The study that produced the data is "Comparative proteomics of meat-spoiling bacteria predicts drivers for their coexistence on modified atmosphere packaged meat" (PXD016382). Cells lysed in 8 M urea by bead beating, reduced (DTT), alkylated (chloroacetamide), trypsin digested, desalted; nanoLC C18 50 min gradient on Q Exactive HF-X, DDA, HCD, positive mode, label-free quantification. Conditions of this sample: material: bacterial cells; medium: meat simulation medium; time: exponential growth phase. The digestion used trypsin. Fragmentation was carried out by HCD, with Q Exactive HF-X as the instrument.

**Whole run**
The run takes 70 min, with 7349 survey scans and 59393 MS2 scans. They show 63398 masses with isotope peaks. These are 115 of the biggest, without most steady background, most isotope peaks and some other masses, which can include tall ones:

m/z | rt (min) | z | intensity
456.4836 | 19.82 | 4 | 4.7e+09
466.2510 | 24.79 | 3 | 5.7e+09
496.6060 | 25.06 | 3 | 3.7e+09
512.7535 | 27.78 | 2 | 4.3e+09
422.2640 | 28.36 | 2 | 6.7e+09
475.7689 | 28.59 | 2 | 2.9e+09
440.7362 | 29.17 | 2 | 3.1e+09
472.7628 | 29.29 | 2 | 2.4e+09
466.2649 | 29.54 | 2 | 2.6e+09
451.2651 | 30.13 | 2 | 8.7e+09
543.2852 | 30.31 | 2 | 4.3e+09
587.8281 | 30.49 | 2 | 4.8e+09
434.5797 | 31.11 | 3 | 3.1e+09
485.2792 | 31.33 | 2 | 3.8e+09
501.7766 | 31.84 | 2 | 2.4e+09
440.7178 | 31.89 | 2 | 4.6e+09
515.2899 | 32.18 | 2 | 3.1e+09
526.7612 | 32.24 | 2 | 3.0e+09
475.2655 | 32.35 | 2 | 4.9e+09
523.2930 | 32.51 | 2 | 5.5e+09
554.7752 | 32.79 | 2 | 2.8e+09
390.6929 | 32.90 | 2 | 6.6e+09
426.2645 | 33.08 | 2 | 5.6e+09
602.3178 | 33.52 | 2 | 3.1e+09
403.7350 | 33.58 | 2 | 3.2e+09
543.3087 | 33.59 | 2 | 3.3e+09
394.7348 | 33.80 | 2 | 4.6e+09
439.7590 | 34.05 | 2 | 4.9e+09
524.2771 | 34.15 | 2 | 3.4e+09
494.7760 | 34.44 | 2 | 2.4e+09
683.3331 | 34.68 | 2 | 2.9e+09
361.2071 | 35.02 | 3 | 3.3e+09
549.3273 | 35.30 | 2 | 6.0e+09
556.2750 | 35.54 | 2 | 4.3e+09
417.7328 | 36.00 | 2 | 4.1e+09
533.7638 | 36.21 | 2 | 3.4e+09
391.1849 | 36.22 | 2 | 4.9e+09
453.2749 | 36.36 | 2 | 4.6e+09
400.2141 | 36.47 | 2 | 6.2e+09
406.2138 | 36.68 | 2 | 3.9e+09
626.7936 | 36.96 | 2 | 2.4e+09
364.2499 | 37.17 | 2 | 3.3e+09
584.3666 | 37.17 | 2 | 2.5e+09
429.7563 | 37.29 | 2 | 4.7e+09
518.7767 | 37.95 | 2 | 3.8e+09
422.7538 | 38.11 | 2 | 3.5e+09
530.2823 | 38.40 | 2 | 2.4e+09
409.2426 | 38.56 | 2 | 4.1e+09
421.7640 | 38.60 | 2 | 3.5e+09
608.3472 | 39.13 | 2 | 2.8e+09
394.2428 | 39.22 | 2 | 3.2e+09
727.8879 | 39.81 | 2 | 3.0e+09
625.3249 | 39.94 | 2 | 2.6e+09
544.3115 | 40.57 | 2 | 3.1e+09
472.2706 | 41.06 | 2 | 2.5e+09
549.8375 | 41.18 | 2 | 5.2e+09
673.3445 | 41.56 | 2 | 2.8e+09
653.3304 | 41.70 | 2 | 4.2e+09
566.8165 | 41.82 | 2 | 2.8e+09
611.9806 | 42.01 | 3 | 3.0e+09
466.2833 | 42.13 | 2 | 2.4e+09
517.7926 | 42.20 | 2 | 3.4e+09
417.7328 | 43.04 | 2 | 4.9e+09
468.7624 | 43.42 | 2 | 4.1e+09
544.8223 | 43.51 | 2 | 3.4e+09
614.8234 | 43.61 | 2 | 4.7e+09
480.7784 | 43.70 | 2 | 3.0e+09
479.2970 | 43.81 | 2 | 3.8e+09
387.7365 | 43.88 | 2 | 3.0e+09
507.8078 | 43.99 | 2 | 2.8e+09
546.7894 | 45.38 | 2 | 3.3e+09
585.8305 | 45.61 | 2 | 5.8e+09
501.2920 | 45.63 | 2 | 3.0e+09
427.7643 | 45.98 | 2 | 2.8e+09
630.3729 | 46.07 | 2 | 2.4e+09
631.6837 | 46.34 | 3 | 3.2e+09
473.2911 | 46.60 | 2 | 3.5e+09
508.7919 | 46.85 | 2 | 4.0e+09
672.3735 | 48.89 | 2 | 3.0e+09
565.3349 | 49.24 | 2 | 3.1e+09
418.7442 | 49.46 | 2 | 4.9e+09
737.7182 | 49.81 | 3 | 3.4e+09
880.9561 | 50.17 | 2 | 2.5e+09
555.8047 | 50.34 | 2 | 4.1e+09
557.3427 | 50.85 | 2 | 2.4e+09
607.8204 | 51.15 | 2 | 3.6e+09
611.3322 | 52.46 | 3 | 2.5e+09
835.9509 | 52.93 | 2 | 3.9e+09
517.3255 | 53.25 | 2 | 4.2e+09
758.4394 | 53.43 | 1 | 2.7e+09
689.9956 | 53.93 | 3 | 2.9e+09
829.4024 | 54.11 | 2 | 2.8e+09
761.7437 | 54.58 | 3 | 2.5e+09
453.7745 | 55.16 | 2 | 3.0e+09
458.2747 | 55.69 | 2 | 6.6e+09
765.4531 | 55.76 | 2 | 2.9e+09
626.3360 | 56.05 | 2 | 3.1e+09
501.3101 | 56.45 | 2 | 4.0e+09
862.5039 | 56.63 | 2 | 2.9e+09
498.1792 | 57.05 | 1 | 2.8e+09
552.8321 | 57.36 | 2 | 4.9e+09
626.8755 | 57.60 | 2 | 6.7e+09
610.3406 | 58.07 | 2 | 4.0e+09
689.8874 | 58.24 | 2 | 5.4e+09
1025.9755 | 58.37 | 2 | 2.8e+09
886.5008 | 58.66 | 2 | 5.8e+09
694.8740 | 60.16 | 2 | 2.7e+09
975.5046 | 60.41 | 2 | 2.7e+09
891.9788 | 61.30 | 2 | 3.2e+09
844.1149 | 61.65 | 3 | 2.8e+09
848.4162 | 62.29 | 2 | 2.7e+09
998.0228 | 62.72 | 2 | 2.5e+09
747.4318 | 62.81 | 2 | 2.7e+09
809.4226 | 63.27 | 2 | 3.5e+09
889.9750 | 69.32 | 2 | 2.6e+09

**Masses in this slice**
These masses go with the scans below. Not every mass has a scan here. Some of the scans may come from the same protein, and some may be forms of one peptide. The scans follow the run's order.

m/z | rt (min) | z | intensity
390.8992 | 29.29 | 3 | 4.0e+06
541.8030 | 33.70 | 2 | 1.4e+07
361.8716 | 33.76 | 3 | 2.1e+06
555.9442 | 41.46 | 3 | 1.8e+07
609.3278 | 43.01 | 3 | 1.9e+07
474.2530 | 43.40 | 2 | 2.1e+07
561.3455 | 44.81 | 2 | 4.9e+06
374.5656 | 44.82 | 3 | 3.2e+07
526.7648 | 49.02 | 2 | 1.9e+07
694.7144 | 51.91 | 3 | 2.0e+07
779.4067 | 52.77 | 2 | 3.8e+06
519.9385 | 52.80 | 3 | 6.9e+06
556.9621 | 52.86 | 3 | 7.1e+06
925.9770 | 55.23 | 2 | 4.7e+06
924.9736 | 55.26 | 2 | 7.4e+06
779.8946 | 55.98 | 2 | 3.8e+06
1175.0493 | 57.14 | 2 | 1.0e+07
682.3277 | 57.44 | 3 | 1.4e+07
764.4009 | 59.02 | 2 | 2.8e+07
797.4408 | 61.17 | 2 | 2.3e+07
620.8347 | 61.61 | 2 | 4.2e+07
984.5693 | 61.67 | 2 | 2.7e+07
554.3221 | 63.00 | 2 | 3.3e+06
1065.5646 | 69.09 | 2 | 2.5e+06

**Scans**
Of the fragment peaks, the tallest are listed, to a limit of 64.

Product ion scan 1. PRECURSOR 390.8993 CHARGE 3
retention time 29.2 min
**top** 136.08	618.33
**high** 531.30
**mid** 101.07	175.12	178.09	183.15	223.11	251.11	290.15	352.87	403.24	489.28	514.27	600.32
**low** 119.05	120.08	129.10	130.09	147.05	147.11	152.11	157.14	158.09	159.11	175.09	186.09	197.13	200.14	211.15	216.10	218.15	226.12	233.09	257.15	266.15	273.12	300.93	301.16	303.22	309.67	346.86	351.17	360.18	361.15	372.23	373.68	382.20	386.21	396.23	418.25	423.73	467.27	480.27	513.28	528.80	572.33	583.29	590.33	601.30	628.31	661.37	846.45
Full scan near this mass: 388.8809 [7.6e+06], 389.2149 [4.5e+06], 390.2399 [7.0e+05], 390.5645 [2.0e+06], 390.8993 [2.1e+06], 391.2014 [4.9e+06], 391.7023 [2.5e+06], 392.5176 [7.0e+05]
Best hit: LPLSANGKVDR as its M+1 isotope (0.75)
From: D-alanine--D-alanyl carrier protein ligase (dltA, A0A1D2LZF9, Brochothrix thermosphacta), if the peptide is right
Peak assignments:
y1	175.12
y2	290.15
y8	846.45
y8++	423.73
y9++	480.27
y10++	528.80
y10+++	352.87
b2	211.15
y1-NH3	158.09
y2-NH3	273.12
b10-H2O++	489.28
a2	183.15

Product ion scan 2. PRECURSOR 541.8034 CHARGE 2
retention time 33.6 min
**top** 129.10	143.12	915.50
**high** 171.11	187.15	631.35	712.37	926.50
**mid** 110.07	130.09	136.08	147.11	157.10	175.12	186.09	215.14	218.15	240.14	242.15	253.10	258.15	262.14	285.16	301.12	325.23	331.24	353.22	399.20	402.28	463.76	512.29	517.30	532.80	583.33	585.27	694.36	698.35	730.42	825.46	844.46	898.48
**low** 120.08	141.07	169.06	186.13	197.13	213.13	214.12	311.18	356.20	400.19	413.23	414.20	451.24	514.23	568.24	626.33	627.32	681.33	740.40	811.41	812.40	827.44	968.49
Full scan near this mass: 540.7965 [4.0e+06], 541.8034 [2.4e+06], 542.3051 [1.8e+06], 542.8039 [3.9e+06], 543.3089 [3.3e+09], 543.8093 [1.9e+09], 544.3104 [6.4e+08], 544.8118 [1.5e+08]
Best hit: GVTIEAIHDK (0.99)
From: Carbamoyl phosphate synthase large chain (carB, A0A9Q3XTS1)
Peak assignments:
y1	147.11
y2	262.14
y3	399.20
y4	512.29
y5	583.33
y6	712.37
y7	825.46
y7++	413.23
y8	926.50
y8++	463.76
b2	157.10
b3	258.15
y1-NH3	130.09
y6-H2O	694.36
b3-H2O	240.14
b4-H2O	353.22
a2	129.10
precursor-H2O++	532.80
EAIH internal	451.24
immonium H	110.07

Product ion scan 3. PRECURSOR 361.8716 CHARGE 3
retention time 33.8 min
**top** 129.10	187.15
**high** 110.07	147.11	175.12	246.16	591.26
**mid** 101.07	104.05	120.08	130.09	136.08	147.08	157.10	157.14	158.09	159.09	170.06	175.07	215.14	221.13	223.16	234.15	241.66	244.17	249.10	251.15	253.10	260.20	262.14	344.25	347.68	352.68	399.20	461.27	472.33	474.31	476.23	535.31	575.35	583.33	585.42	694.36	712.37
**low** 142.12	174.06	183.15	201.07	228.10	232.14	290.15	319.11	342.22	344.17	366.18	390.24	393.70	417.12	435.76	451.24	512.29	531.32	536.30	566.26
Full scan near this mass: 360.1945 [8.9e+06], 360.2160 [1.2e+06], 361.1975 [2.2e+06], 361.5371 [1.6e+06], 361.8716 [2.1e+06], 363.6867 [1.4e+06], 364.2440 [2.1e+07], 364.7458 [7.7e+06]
Best hit: GVTIEAIHDK as its M+1 isotope (0.99)
From: Carbamoyl phosphate synthase large chain (carB, A0A9Q3XTS1)
Peak assignments:
y1	147.11
y2	262.14
y3	399.20
y4	512.29
y5	583.33
y6	712.37
b2	157.10
y1-NH3	130.09
y6-H2O	694.36
y6-H2O++	347.68
a2	129.10
IHD internal	366.18
EAIH internal	451.24
immonium H	110.07

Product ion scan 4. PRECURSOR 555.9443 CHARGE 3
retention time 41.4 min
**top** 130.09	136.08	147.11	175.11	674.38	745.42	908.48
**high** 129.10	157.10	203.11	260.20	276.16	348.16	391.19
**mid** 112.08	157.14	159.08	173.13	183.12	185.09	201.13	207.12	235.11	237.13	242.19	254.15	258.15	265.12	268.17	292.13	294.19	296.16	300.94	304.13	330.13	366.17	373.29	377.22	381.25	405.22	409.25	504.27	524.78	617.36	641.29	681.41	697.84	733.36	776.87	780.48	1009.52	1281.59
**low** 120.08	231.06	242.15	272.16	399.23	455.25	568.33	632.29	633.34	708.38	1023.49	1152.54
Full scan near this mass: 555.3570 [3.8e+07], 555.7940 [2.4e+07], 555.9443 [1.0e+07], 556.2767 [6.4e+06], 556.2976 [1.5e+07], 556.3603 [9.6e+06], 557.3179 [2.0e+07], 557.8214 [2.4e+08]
Best hit: LSAIEEAEDREEFK (0.99)
From: Carbamoyl phosphate synthase large chain (carB, A0A9Q3XTS1)
Peak assignments:
y1	147.11
y2	294.19
y5	708.38
y8	1023.49
y9	1152.54
y10	1281.59
y10++	641.29
y11++	697.84
y12++	733.36
y13++	776.87
b2	201.13
b3	272.16
y1-H2O	129.10
y1-NH3	130.09
y3-H2O	405.22
y10-H2O++	632.29
b2-H2O	183.12
b3-H2O	254.15
a2	173.13
EEA internal	330.13
immonium F	120.08
Apparently also in the isolation window: TTYAGLIDEK, 2+, precursor 555.79. Ions: b2 203.11, y2 276.16, b3 366.17, y3 391.19, y4 504.27, y5 617.36, y6 674.38, y7 745.42, y8 908.48

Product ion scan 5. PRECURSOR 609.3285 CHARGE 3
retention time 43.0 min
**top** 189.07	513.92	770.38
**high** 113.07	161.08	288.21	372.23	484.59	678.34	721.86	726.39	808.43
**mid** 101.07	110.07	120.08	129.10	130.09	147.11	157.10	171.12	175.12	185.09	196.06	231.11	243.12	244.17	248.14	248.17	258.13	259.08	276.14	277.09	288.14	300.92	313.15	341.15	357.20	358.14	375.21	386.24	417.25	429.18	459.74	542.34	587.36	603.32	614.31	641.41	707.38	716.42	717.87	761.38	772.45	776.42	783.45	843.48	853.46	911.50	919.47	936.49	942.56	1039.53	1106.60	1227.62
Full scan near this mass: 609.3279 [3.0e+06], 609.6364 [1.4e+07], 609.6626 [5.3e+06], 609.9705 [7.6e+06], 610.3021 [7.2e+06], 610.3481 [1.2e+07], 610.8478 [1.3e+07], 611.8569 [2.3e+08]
Best hit: QFVPENTVQHVDAITK (0.90)
From: ADP-ribosylglycohydrolase (C122C_1388, A0A9Q3XUQ1)
Peak assignments:
y1	147.11
y7	783.45
y8	911.50
y13++	726.39
y13+++	484.59
b2	276.14
b3	375.21
y1-H2O	129.10
y1-NH3	130.09
y13-NH3++	717.87
b2-H2O	258.13
b3-H2O	357.20
a1	101.07
precursor-H2O+++	603.32
immonium H	110.07
immonium F	120.08
Apparently also in the isolation window: GMVPSGASTGEHEAVELR, 3+, precursor 609.63. Ions: y1 175.12, b2 189.07, b3 288.14, y2 288.21, y3 417.25, y5 587.36, y7 853.46, y9 1039.53, y11 1227.62

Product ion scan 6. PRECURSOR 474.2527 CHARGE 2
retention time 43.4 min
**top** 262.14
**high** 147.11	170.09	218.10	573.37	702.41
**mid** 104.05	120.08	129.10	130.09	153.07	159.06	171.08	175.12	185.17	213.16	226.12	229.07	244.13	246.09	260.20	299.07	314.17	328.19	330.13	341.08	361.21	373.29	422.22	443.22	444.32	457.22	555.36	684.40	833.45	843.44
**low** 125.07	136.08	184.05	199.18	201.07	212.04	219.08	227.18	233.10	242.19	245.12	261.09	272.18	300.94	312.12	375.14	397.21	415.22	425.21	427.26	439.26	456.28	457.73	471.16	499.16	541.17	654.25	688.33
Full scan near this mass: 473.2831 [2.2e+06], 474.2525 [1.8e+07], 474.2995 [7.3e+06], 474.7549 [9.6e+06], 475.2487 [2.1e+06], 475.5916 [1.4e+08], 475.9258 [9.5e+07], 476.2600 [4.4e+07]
Best hit: NMEEALLK (0.99)
From: Carbamoyl phosphate synthase large chain (carB, A0A9Q3XTS1)
Peak assignments:
y1	147.11
y2	260.20
y3	373.29
y4	444.32
y5	573.37
y6	702.41
y7	833.45
b2	246.09
b3	375.14
y1-H2O	129.10
y1-NH3	130.09
y2-H2O	242.19
y5-H2O	555.36
y6-H2O	684.40
b2-NH3	229.07
a2	218.10
EEA-H2O internal	312.12
EAL internal	314.17
EEA internal	330.13
EALL internal	427.26
EEAL internal	443.22
immonium M	104.05

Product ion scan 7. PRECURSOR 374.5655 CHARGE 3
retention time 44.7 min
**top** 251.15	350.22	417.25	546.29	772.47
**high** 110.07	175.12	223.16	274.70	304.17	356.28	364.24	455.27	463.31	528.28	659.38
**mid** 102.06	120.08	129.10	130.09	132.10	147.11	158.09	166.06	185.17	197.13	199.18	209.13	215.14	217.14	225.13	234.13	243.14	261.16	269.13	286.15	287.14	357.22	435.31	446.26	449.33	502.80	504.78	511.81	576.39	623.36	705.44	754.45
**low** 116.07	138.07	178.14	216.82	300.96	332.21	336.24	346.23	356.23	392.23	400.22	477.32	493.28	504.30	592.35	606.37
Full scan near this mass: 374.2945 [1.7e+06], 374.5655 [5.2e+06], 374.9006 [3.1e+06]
Best hit: VLHIIEIER (0.99)
From: Carbamoyl phosphate synthase large chain (carB, A0A9Q3XTS1)
Peak assignments:
y1	175.12
y2	304.17
y3	417.25
y3++	209.13
y4	546.29
y5	659.38
y6	772.47
y7++	455.27
y8++	511.81
b3	350.22
b4	463.31
b5	576.39
b6	705.44
y1-NH3	158.09
y2-H2O	286.15
y2-NH3	287.14
y3-NH3	400.22
y4-H2O	528.28
y6-H2O	754.45
y7-H2O++	446.26
y8-H2O++	502.80
b3-H2O	332.21
a2	185.17
a4	435.31
IE-CO internal	215.14
LH-CO internal	223.16
IE-H2O internal	225.13
IE internal	243.14
LH internal	251.15
LHI internal	364.24
LHII internal	477.32
HIIE internal	493.28
immonium E	102.06
immonium H	110.07

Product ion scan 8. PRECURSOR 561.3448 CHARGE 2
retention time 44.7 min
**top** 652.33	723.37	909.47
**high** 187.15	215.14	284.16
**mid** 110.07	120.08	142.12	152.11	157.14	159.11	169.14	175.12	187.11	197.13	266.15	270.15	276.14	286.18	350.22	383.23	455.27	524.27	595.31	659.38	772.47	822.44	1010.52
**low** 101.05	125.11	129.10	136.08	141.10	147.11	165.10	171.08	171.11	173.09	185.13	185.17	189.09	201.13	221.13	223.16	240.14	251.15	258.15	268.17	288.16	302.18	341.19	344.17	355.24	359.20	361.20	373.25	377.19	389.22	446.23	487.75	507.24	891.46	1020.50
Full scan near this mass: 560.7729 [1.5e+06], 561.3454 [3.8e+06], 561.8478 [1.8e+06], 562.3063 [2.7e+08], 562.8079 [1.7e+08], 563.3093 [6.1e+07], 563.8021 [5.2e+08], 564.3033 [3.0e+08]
Same neutral mass as scan 7, at another charge and at about the same time. Recurring here: scan 7's b3, y1, y5, y6 and y7++.
Best hit: VLHIIEIER (0.90)
From: Carbamoyl phosphate synthase large chain (carB, A0A9Q3XTS1)
Peak assignments:
y1	175.12
y5	659.38
y6	772.47
y7++	455.27
b3	350.22
a2	185.17
immonium H	110.07
Apparently also in the isolation window: LTSVAGAYWR, 2+, precursor 562.31. Ions: b2 215.14, y2 361.20, y3 524.27, y4 595.31, y5 652.33, y6 723.37, y7 822.44, y8 909.47, y9 1010.52

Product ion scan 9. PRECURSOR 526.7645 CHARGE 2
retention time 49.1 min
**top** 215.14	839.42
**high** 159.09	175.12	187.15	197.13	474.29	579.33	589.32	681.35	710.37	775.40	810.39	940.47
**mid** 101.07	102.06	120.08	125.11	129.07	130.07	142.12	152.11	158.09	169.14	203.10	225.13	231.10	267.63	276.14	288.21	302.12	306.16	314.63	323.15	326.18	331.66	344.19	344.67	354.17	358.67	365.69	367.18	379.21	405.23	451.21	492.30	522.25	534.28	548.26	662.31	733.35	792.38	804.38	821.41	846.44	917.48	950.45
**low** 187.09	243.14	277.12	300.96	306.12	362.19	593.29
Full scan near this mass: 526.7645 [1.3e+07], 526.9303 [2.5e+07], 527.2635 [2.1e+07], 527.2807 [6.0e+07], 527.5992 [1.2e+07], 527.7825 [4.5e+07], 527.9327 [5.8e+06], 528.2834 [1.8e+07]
Best hit: EIEFEVMR (0.99)
From: Carbamoyl phosphate synthase large chain (carB, A0A9Q3XTS1)
Peak assignments:
y1	175.12
y2	306.16
y3	405.23
y4	534.28
y5	681.35
y6	810.39
b2	243.14
y1-NH3	158.09
y6-H2O	792.38
b2-H2O	225.13
b3-H2O	354.17
a1	102.06
a2	215.14
a3	344.19
immonium F	120.08
Apparently also in the isolation window: NPHGQQAAWDWLR, 3+, precursor 526.93. Ions: y2 288.21, y3 474.29, y4 589.32, b6 662.31, b7 733.35, y5 775.40, b8 804.38, y6 846.44, y7 917.48

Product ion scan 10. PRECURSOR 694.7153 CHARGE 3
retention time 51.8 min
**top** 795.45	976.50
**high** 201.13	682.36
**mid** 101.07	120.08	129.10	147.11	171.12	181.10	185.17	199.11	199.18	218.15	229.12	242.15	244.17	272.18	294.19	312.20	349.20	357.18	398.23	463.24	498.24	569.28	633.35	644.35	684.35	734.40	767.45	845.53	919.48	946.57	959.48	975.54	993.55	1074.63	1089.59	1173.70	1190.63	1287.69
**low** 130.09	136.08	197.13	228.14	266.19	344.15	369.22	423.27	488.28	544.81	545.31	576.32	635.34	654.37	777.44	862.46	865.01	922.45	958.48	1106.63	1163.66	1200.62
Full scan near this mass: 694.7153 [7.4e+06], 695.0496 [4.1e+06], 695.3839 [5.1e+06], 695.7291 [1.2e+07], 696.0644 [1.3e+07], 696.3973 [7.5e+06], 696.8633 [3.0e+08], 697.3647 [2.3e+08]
Best hit: ERPDAILPTLGGQTGLNMAK (0.99)
From: Carbamoyl phosphate synthase large chain (carB, A0A9Q3XTS1)
Peak assignments:
y1	147.11
y2	218.15
y3	349.20
y4	463.24
y5	576.32
y6	633.35
y7	734.40
y8	862.46
y9	919.48
y10	976.50
y11	1089.59
y12	1190.63
y13	1287.69
y13++	644.35
b4	498.24
b5	569.28
b6	682.36
b7	795.45
b7++	398.23
b9	993.55
b10	1106.63
b11	1163.66
y1-H2O	129.10
y1-NH3	130.09
y2-NH3	201.13
y10-H2O	958.48
y10-NH3	959.48
y13-H2O++	635.34
b7-H2O	777.44
b9-H2O	975.54
b9-H2O++	488.28
b10-H2O++	544.81
b10-NH3++	545.31
a6	654.37
a7	767.45
LG internal	171.12
PT-H2O internal	181.10
PT internal	199.11
LN internal	228.14
LPT-H2O internal	294.19
LPT internal	312.20
PTLG internal	369.22
immonium Q	101.07

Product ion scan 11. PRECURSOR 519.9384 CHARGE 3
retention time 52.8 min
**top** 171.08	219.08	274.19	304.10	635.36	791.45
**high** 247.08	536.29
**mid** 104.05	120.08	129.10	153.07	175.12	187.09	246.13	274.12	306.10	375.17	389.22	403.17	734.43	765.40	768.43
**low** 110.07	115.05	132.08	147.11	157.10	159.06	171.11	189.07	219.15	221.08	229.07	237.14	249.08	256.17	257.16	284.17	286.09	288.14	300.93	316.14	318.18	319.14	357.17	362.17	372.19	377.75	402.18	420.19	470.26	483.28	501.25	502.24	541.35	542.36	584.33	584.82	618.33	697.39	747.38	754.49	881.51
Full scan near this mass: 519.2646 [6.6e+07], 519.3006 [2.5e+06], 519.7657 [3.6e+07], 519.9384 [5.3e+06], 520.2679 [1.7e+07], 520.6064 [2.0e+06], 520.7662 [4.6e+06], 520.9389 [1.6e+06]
Best hit: NGFADATIANIWHK (0.90)
From: Carbamoyl phosphate synthase large chain (carB, A0A9Q3XTS1)
Peak assignments:
y1	147.11
y2	284.17
y3	470.26
y5	697.39
y6	768.43
y7	881.51
y10++	584.82
b3	319.14
y1-H2O	129.10
immonium H	110.07
immonium F	120.08
Apparently also in the isolation window: DMGVVFDVR, 2+, precursor 519.26. Ions: y1 175.12, b2 247.08, y2 274.19, b3 304.10, y3 389.22, b4 403.17, y4 536.29, y5 635.36, y6 734.43, y7 791.45

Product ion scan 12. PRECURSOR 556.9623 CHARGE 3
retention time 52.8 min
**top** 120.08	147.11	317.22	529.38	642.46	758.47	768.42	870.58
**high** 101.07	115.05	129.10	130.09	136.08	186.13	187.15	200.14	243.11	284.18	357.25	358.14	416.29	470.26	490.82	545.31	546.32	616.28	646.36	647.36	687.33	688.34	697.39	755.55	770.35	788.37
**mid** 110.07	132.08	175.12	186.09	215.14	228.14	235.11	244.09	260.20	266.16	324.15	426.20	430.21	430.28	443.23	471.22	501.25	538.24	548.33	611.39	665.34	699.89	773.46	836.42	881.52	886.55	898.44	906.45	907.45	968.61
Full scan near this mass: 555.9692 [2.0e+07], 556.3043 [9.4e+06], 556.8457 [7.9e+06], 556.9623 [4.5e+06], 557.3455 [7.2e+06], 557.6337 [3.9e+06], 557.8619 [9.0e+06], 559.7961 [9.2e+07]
Relative to scan 11, this peptide measures about 111.07 Da heavier. Shared peaks include scan 11's y1, y2, y3, y5, y6 and y7. Moved by the same mass: scan 11's b3 to 430.21 (b4 here).
Best hit: KN(-nh3)GFADATIANIWHK (0.70)
From: Carbamoyl phosphate synthase large chain (carB, A0A9Q3XTS1), if the peptide is right
Peak assignments:
y1	147.11
y2	284.18
y3	470.26
y5	697.39
y6	768.42
y7	881.52
b4	430.21
b5	501.25
b6	616.28
b8	788.37
y1-H2O	129.10
y1-NH3	130.09
y2-H2O	266.16
b8-H2O	770.35
immonium H	110.07
immonium F	120.08

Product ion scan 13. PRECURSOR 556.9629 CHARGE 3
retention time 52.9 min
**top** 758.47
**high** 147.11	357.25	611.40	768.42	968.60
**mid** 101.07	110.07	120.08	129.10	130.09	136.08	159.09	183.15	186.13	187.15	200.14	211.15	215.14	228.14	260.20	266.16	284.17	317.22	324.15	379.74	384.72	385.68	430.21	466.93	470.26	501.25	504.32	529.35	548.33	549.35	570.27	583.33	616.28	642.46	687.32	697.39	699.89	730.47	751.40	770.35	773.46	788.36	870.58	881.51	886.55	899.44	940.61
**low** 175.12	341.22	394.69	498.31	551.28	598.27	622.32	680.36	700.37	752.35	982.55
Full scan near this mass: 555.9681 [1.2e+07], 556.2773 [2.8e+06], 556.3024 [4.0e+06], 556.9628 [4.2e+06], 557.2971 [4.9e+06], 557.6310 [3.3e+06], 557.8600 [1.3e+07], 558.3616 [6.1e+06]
Relative to scan 11, this peptide measures about 111.07 Da heavier. The peaks in common include scan 11's y1, y2, y3, y5, y6 and y7. Moved by the same mass: scan 11's b3 to 430.21 (b4 here).
Best hit: KN(-nh3)GFADATIANIWHK (0.70)
From: Carbamoyl phosphate synthase large chain (carB, A0A9Q3XTS1), if the peptide is right
Peak assignments:
y1	147.11
y2	284.17
y3	470.26
y5	697.39
y6	768.42
y6++	384.72
y7	881.51
y8	982.55
b4	430.21
b5	501.25
b6	616.28
b7	687.32
b8	788.36
b8++	394.69
y1-H2O	129.10
y1-NH3	130.09
y2-H2O	266.16
y5-NH3	680.36
y6-NH3	751.40
b6-H2O	598.27
b8-H2O	770.35
b8-H2O++	385.68
precursor-NH3+++	551.28
TI-CO internal	187.15
NI-CO internal	200.14
TI internal	215.14
NI internal	228.14
WH internal	324.15
immonium H	110.07
immonium F	120.08
immonium W	159.09

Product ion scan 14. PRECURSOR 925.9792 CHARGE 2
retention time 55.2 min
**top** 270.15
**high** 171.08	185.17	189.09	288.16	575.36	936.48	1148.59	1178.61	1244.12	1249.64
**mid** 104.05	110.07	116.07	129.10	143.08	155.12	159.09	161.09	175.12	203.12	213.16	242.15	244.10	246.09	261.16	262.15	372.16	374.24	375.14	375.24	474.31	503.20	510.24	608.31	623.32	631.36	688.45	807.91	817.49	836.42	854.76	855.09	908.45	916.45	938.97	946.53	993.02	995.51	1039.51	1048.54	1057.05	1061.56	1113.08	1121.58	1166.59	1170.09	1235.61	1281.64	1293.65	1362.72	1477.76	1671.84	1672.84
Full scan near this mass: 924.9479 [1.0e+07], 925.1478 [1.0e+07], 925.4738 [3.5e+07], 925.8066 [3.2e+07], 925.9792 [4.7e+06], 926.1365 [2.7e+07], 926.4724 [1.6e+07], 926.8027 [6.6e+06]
Best hit: IEGGVNIQMALDPNSYK as its M+2 isotope (0.60)
From: Carbamoyl phosphate synthase large chain (carB, A0A9Q3XTS1), if the peptide is right
Peak assignments:
y5	608.31
y7	836.42
y1-H2O	129.10
b10-H2O	995.51
precursor-NH3++	916.45
immonium M	104.05

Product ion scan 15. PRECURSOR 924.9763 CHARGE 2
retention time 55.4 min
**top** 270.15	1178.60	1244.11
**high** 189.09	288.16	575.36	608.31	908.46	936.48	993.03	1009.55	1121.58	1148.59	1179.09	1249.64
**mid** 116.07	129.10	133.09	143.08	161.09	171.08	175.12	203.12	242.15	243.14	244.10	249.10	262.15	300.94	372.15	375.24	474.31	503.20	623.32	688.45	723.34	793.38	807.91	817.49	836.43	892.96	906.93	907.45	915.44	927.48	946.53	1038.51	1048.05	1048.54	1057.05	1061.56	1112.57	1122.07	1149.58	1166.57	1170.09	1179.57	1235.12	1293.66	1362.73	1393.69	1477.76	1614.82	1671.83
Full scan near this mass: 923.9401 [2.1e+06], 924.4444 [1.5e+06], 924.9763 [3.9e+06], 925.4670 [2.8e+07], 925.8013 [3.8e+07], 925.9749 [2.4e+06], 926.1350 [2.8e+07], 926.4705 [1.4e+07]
Best hit: IEGGVNIQMALDPNSYK (0.90)
From: Carbamoyl phosphate synthase large chain (carB, A0A9Q3XTS1)
Peak assignments:
y5	608.31
y6	723.34
y7	836.43
y8	907.45
y9	1038.51
y10	1166.57
y12	1393.69
b2	243.14
y1-H2O	129.10

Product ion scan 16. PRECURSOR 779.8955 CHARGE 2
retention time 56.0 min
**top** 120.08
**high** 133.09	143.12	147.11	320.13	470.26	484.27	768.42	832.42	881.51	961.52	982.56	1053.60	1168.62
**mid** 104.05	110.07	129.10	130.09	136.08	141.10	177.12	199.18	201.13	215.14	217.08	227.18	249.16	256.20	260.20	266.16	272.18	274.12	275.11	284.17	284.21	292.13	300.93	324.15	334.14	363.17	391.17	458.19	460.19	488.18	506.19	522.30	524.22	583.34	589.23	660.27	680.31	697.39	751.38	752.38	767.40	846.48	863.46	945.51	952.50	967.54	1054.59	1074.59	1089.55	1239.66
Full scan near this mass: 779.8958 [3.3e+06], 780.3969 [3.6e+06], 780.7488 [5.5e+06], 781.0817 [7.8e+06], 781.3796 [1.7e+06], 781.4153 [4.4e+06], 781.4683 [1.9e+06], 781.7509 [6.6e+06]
Relative to scan 11, the neutral mass is about 0.98 Da heavier. Recurring here: scan 11's y1, y2, y3, y5, y6 and y7. Shifted by that mass: scan 11's b3 to 320.13.
Best hit: N(deam)GFADATIANIWHK (0.98)
From: Carbamoyl phosphate synthase large chain (carB, A0A9Q3XTS1)
Peak assignments:
y1	147.11
y2	284.17
y3	470.26
y4	583.34
y5	697.39
y6	768.42
y7	881.51
y8	982.56
y9	1053.60
y10	1168.62
y11	1239.66
b3	320.13
b4	391.17
b5	506.19
y1-H2O	129.10
y1-NH3	130.09
y2-H2O	266.16
b5-H2O	488.18
b7-H2O	660.27
a3	292.13
a4	363.17
TI internal	215.14
WH internal	324.15
FAD internal	334.14
immonium H	110.07
immonium F	120.08

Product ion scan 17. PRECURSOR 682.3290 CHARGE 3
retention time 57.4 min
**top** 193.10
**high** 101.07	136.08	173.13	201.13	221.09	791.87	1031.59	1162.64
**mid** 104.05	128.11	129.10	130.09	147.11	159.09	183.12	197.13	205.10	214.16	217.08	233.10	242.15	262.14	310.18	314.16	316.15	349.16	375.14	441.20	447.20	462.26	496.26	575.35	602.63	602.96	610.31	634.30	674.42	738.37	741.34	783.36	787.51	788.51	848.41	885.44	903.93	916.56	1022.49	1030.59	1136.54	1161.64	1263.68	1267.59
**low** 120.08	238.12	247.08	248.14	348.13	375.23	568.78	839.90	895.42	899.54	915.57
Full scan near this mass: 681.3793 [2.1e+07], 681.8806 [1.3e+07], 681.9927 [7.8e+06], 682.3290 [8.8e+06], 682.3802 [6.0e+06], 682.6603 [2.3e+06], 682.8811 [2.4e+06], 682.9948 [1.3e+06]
Best hit: GYQLTDVMNHFQNWYK as its M+1 isotope (0.99)
From: ADP-ribosylglycohydrolase (C122C_1388, A0A9Q3XUQ1)
Peak assignments:
y1	147.11
y2	310.18
y3	496.26
y4	610.31
y5	738.37
y6	885.44
y7	1022.49
y8	1136.54
y8++	568.78
y9	1267.59
y9++	634.30
y11++	741.34
y12++	791.87
y13++	848.41
b2	221.09
b3	349.16
y1-H2O	129.10
y1-NH3	130.09
y13-NH3++	839.90
y14-NH3++	903.93
a2	193.10
QL-CO internal	214.16
TD internal	217.08
QL internal	242.15
TDV internal	316.15
TDVM internal	447.20
immonium Q	101.07
immonium M	104.05
immonium F	120.08
immonium Y	136.08
immonium W	159.09

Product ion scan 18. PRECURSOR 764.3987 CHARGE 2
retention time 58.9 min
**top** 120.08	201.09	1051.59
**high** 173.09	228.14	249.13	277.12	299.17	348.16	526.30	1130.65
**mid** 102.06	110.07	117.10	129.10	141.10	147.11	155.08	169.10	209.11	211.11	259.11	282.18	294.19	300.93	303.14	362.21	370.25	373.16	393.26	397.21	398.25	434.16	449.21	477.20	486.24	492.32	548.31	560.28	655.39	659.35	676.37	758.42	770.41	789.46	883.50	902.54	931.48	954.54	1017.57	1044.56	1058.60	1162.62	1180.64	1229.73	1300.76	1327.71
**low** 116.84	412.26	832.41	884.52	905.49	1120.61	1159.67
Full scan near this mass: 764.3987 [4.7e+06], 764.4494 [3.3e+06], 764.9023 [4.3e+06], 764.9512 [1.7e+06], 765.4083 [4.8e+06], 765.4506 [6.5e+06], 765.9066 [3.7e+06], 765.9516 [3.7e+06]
Best hit: AEFEPALDYVVFK (0.99)
From: Carbamoyl phosphate synthase large chain (carB, A0A9Q3XTS1)
Peak assignments:
y1	147.11
y2	294.19
y3	393.26
y4	492.32
y5	655.39
y6	770.41
y7	883.50
y8	954.54
y9	1051.59
y9++	526.30
y10	1180.64
y11	1327.71
b2	201.09
b3	348.16
y1-H2O	129.10
y10-H2O	1162.62
a2	173.09
PA-CO internal	141.10
PA internal	169.10
EF-CO internal	249.13
EF-H2O internal	259.11
EF internal	277.12
PAL internal	282.18
PALD internal	397.21
PALDY internal	560.28
PALDYV internal	659.35
immonium E	102.06
immonium F	120.08
Apparently also in the isolation window: VQAVLDIIQSVSQK, 2+, precursor 764.45. Ions: b2 228.14, b3 299.17, y3 362.21, y5 548.31, y6 676.37, y7 789.46, y8 902.54, y9 1017.57, y10 1130.65, y11 1229.73, y12 1300.76

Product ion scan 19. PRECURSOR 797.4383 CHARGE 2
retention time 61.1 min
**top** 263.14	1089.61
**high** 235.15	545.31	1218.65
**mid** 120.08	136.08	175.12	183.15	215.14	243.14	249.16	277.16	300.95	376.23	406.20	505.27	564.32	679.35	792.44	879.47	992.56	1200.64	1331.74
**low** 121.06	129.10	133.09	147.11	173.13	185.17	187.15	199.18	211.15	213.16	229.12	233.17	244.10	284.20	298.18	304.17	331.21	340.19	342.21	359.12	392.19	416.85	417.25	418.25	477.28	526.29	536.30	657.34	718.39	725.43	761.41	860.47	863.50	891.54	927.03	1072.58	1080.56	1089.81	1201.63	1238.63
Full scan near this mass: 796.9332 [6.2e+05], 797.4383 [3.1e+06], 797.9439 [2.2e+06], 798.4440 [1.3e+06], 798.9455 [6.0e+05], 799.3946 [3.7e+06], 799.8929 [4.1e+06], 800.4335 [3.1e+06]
Best hit: VYIEPLSIDFIER (0.99)
From: Carbamoyl phosphate synthase large chain (carB, A0A9Q3XTS1)
Peak assignments:
y1	175.12
y2	304.17
y3	417.25
y4	564.32
y5	679.35
y6	792.44
y7	879.47
y8	992.56
y9	1089.61
y9++	545.31
y10	1218.65
y11	1331.74
b2	263.14
b3	376.23
b4	505.27
y9-NH3	1072.58
y9-H2O++	536.30
y10-H2O	1200.64
y10-NH3	1201.63
a2	235.15
a4	477.28
PL-CO internal	183.15
PL internal	211.15
IE-CO internal	215.14
ID internal	229.12
IE internal	243.14
YI-CO internal	249.16
YI internal	277.16
PLS internal	298.18
IEP internal	340.19
YIE internal	406.20
PLSID internal	526.29
immonium F	120.08
immonium Y	136.08

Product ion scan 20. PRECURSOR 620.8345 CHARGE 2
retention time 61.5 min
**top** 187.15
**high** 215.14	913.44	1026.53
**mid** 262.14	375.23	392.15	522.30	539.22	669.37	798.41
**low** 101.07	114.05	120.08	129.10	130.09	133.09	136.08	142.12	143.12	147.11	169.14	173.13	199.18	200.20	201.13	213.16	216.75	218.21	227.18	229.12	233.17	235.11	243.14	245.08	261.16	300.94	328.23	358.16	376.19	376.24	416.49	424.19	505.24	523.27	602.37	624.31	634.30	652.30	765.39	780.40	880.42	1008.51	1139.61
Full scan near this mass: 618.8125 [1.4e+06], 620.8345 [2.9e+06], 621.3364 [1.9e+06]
Best hit: TLIDEFFLDK (0.99)
From: Carbamoyl phosphate synthase large chain (carB, A0A9Q3XTS1)
Peak assignments:
y1	147.11
y2	262.14
y3	375.23
y4	522.30
y5	669.37
y6	798.41
y7	913.44
y8	1026.53
y9	1139.61
b2	215.14
b3	328.23
y1-H2O	129.10
y1-NH3	130.09
y6-H2O	780.40
y8-H2O	1008.51
a2	187.15
LI-CO internal	199.18
ID-CO internal	201.13
LI internal	227.18
ID internal	229.12
FL-CO internal	233.17
DE internal	245.08
FL internal	261.16
IDE internal	358.16
FLD internal	376.19
DEF internal	392.15
EFF internal	424.19
IDEF internal	505.24
DEFF internal	539.22
immonium F	120.08

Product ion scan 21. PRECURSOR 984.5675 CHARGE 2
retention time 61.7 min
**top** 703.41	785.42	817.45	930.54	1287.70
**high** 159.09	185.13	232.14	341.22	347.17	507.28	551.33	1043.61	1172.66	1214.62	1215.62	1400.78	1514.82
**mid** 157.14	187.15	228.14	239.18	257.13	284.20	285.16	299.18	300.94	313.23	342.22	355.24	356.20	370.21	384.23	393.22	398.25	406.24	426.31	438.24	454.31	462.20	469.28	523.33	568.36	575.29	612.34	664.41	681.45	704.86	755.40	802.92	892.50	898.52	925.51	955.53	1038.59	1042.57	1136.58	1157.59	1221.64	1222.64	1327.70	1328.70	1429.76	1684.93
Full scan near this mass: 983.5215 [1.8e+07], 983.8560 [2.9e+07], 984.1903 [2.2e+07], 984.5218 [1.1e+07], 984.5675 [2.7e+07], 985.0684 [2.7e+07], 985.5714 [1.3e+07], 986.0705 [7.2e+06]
Best hit: IAVGLNLDEIINPVTGTTK (0.99)
From: Carbamoyl phosphate synthase large chain (carB, A0A9Q3XTS1)
Peak assignments:
y4	406.24
y5	507.28
y7	703.41
y8	817.45
y9	930.54
y11	1172.66
y12	1287.70
y13	1400.78
y14	1514.82
y16	1684.93
y17++	892.50
b2	185.13
b3	284.20
b4	341.22
b5	454.31
b6	568.36
b9	925.51
b10	1038.59
b6-NH3	551.33
b7-NH3	664.41
a2	157.14
a4	313.23
a5	426.31
LN internal	228.14
GLN internal	285.16
VGLN internal	384.23
GLNL internal	398.25

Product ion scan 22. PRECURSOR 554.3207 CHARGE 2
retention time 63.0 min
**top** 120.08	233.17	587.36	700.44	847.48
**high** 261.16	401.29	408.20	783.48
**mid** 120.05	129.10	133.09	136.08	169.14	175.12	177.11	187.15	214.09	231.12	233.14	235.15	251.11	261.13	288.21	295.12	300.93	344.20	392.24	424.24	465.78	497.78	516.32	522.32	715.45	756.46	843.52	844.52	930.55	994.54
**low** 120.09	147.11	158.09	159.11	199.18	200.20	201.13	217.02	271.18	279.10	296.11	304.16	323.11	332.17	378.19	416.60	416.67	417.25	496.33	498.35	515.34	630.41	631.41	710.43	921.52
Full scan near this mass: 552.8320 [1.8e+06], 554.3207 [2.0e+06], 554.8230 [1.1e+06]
Best hit: LFM(ox)IADLLR (0.99)
From: Carbamoyl phosphate synthase large chain (carB, A0A9Q3XTS1)
Peak assignments:
y1	175.12
y2	288.21
y3	401.29
y4	516.32
y5	587.36
y6	700.44
y7	847.48
y7++	424.24
y8	994.54
y8++	497.78
b2	261.16
b3	408.20
y1-NH3	158.09
y2-NH3	271.18
y7-CH4SO	783.48
y7-CH4SO++	392.24
y8-CH4SO	930.55
y8-CH4SO++	465.78
b3-CH4SO	344.20
a2	233.17
precursor-CH4SO++	522.32
M(ox)I-CO internal	233.14
M(ox)I internal	261.13
FM(ox) internal	295.12
M(ox)IA internal	332.17
immonium F	120.08

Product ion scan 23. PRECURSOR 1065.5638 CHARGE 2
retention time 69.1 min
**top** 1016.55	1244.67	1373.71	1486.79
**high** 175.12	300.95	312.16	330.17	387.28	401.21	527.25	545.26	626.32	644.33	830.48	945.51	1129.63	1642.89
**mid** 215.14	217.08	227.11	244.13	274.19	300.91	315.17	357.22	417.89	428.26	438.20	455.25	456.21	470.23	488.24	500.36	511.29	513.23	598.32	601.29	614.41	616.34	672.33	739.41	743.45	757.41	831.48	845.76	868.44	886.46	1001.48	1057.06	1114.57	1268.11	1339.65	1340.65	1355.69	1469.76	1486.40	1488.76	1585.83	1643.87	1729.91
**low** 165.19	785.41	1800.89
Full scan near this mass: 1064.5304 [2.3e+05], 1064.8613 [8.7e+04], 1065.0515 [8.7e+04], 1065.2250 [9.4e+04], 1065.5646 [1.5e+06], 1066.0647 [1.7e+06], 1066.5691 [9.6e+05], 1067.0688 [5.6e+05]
Best hit: DTLASGVLEDIADSENILVR (0.99)
From: ADP-ribosylglycohydrolase (C122C_1388, A0A9Q3XUQ1)
Peak assignments:
y1	175.12
y2	274.19
y3	387.28
y4	500.36
y5	614.41
y6	743.45
y7	830.48
y8	945.51
y9	1016.55
y10	1129.63
y11	1244.67
y12	1373.71
y13	1486.79
y15	1642.89
y16	1729.91
b2	217.08
b3	330.17
b4	401.21
b5	488.24
b6	545.26
b7	644.33
b8	757.41
b9	886.46
b10	1001.48
b11	1114.57
y12-H2O	1355.69
y13-NH3	1469.76
b3-H2O	312.16
b5-H2O	470.23
b6-H2O	527.25
b7-H2O	626.32
b8-H2O	739.41
b9-H2O	868.44
a7	616.34
precursor-NH3++	1057.06
TL internal	215.14
SGV internal	244.13
ASGV internal	315.17
SGVL internal	357.22

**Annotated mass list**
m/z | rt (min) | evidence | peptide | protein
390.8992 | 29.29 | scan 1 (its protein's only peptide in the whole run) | LPLSANGKVDR as its M+1 isotope (uncertain) | dltA, if the peptide is right (rests on one peptide)
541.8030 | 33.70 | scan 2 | GVTIEAIHDK | carB
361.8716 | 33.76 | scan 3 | GVTIEAIHDK as its M+1 isotope | carB
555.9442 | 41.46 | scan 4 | LSAIEEAEDREEFK | carB
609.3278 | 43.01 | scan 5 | QFVPENTVQHVDAITK | ADP-ribosylglycohydrolase (A0A9Q3XUQ1)
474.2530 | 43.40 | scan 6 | NMEEALLK | carB
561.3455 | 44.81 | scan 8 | VLHIIEIER | carB
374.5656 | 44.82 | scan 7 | VLHIIEIER | carB
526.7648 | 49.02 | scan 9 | EIEFEVMR | carB
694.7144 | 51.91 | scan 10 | ERPDAILPTLGGQTGLNMAK | carB
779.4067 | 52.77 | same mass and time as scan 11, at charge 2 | NGFADATIANIWHK | carB
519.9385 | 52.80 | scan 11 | NGFADATIANIWHK | carB
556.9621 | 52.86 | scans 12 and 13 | KN(-nh3)GFADATIANIWHK (uncertain) | carB, if the peptide is right
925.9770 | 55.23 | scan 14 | IEGGVNIQMALDPNSYK as its M+2 isotope (uncertain) | carB, if the peptide is right
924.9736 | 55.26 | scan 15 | IEGGVNIQMALDPNSYK | carB
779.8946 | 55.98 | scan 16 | N(deam)GFADATIANIWHK | carB
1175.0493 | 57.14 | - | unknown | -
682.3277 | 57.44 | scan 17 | GYQLTDVMNHFQNWYK as its M+1 isotope | ADP-ribosylglycohydrolase (A0A9Q3XUQ1)
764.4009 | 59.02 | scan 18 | AEFEPALDYVVFK | carB
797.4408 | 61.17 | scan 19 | VYIEPLSIDFIER | carB
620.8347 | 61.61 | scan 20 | TLIDEFFLDK | carB
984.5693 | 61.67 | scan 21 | IAVGLNLDEIINPVTGTTK | carB
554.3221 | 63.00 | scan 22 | LFM(ox)IADLLR | carB
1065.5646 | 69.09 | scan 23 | DTLASGVLEDIADSENILVR | ADP-ribosylglycohydrolase (A0A9Q3XUQ1)

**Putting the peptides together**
- Scans 2, 3, 4, 6, 7, 8, 9, 10, 11, 15, 16, 18, 19, 20, 21 and 22: 13 peptides of Carbamoyl phosphate synthase large chain (carB, A0A9Q3XTS1). These scans cover residues 64-76, 81-100, 120-133, 215-222, 277-293, 325-356, 388-395, 432-440, 442-470 and 488-501 of its 1059 residues. Scans 12, 13 and 14 may belong here too.
- Scans 5, 17 and 23: 3 peptides of ADP-ribosylglycohydrolase (C122C_1388, A0A9Q3XUQ1). These scans cover residues 62-77, 80-95 and 106-125 of its 312 residues.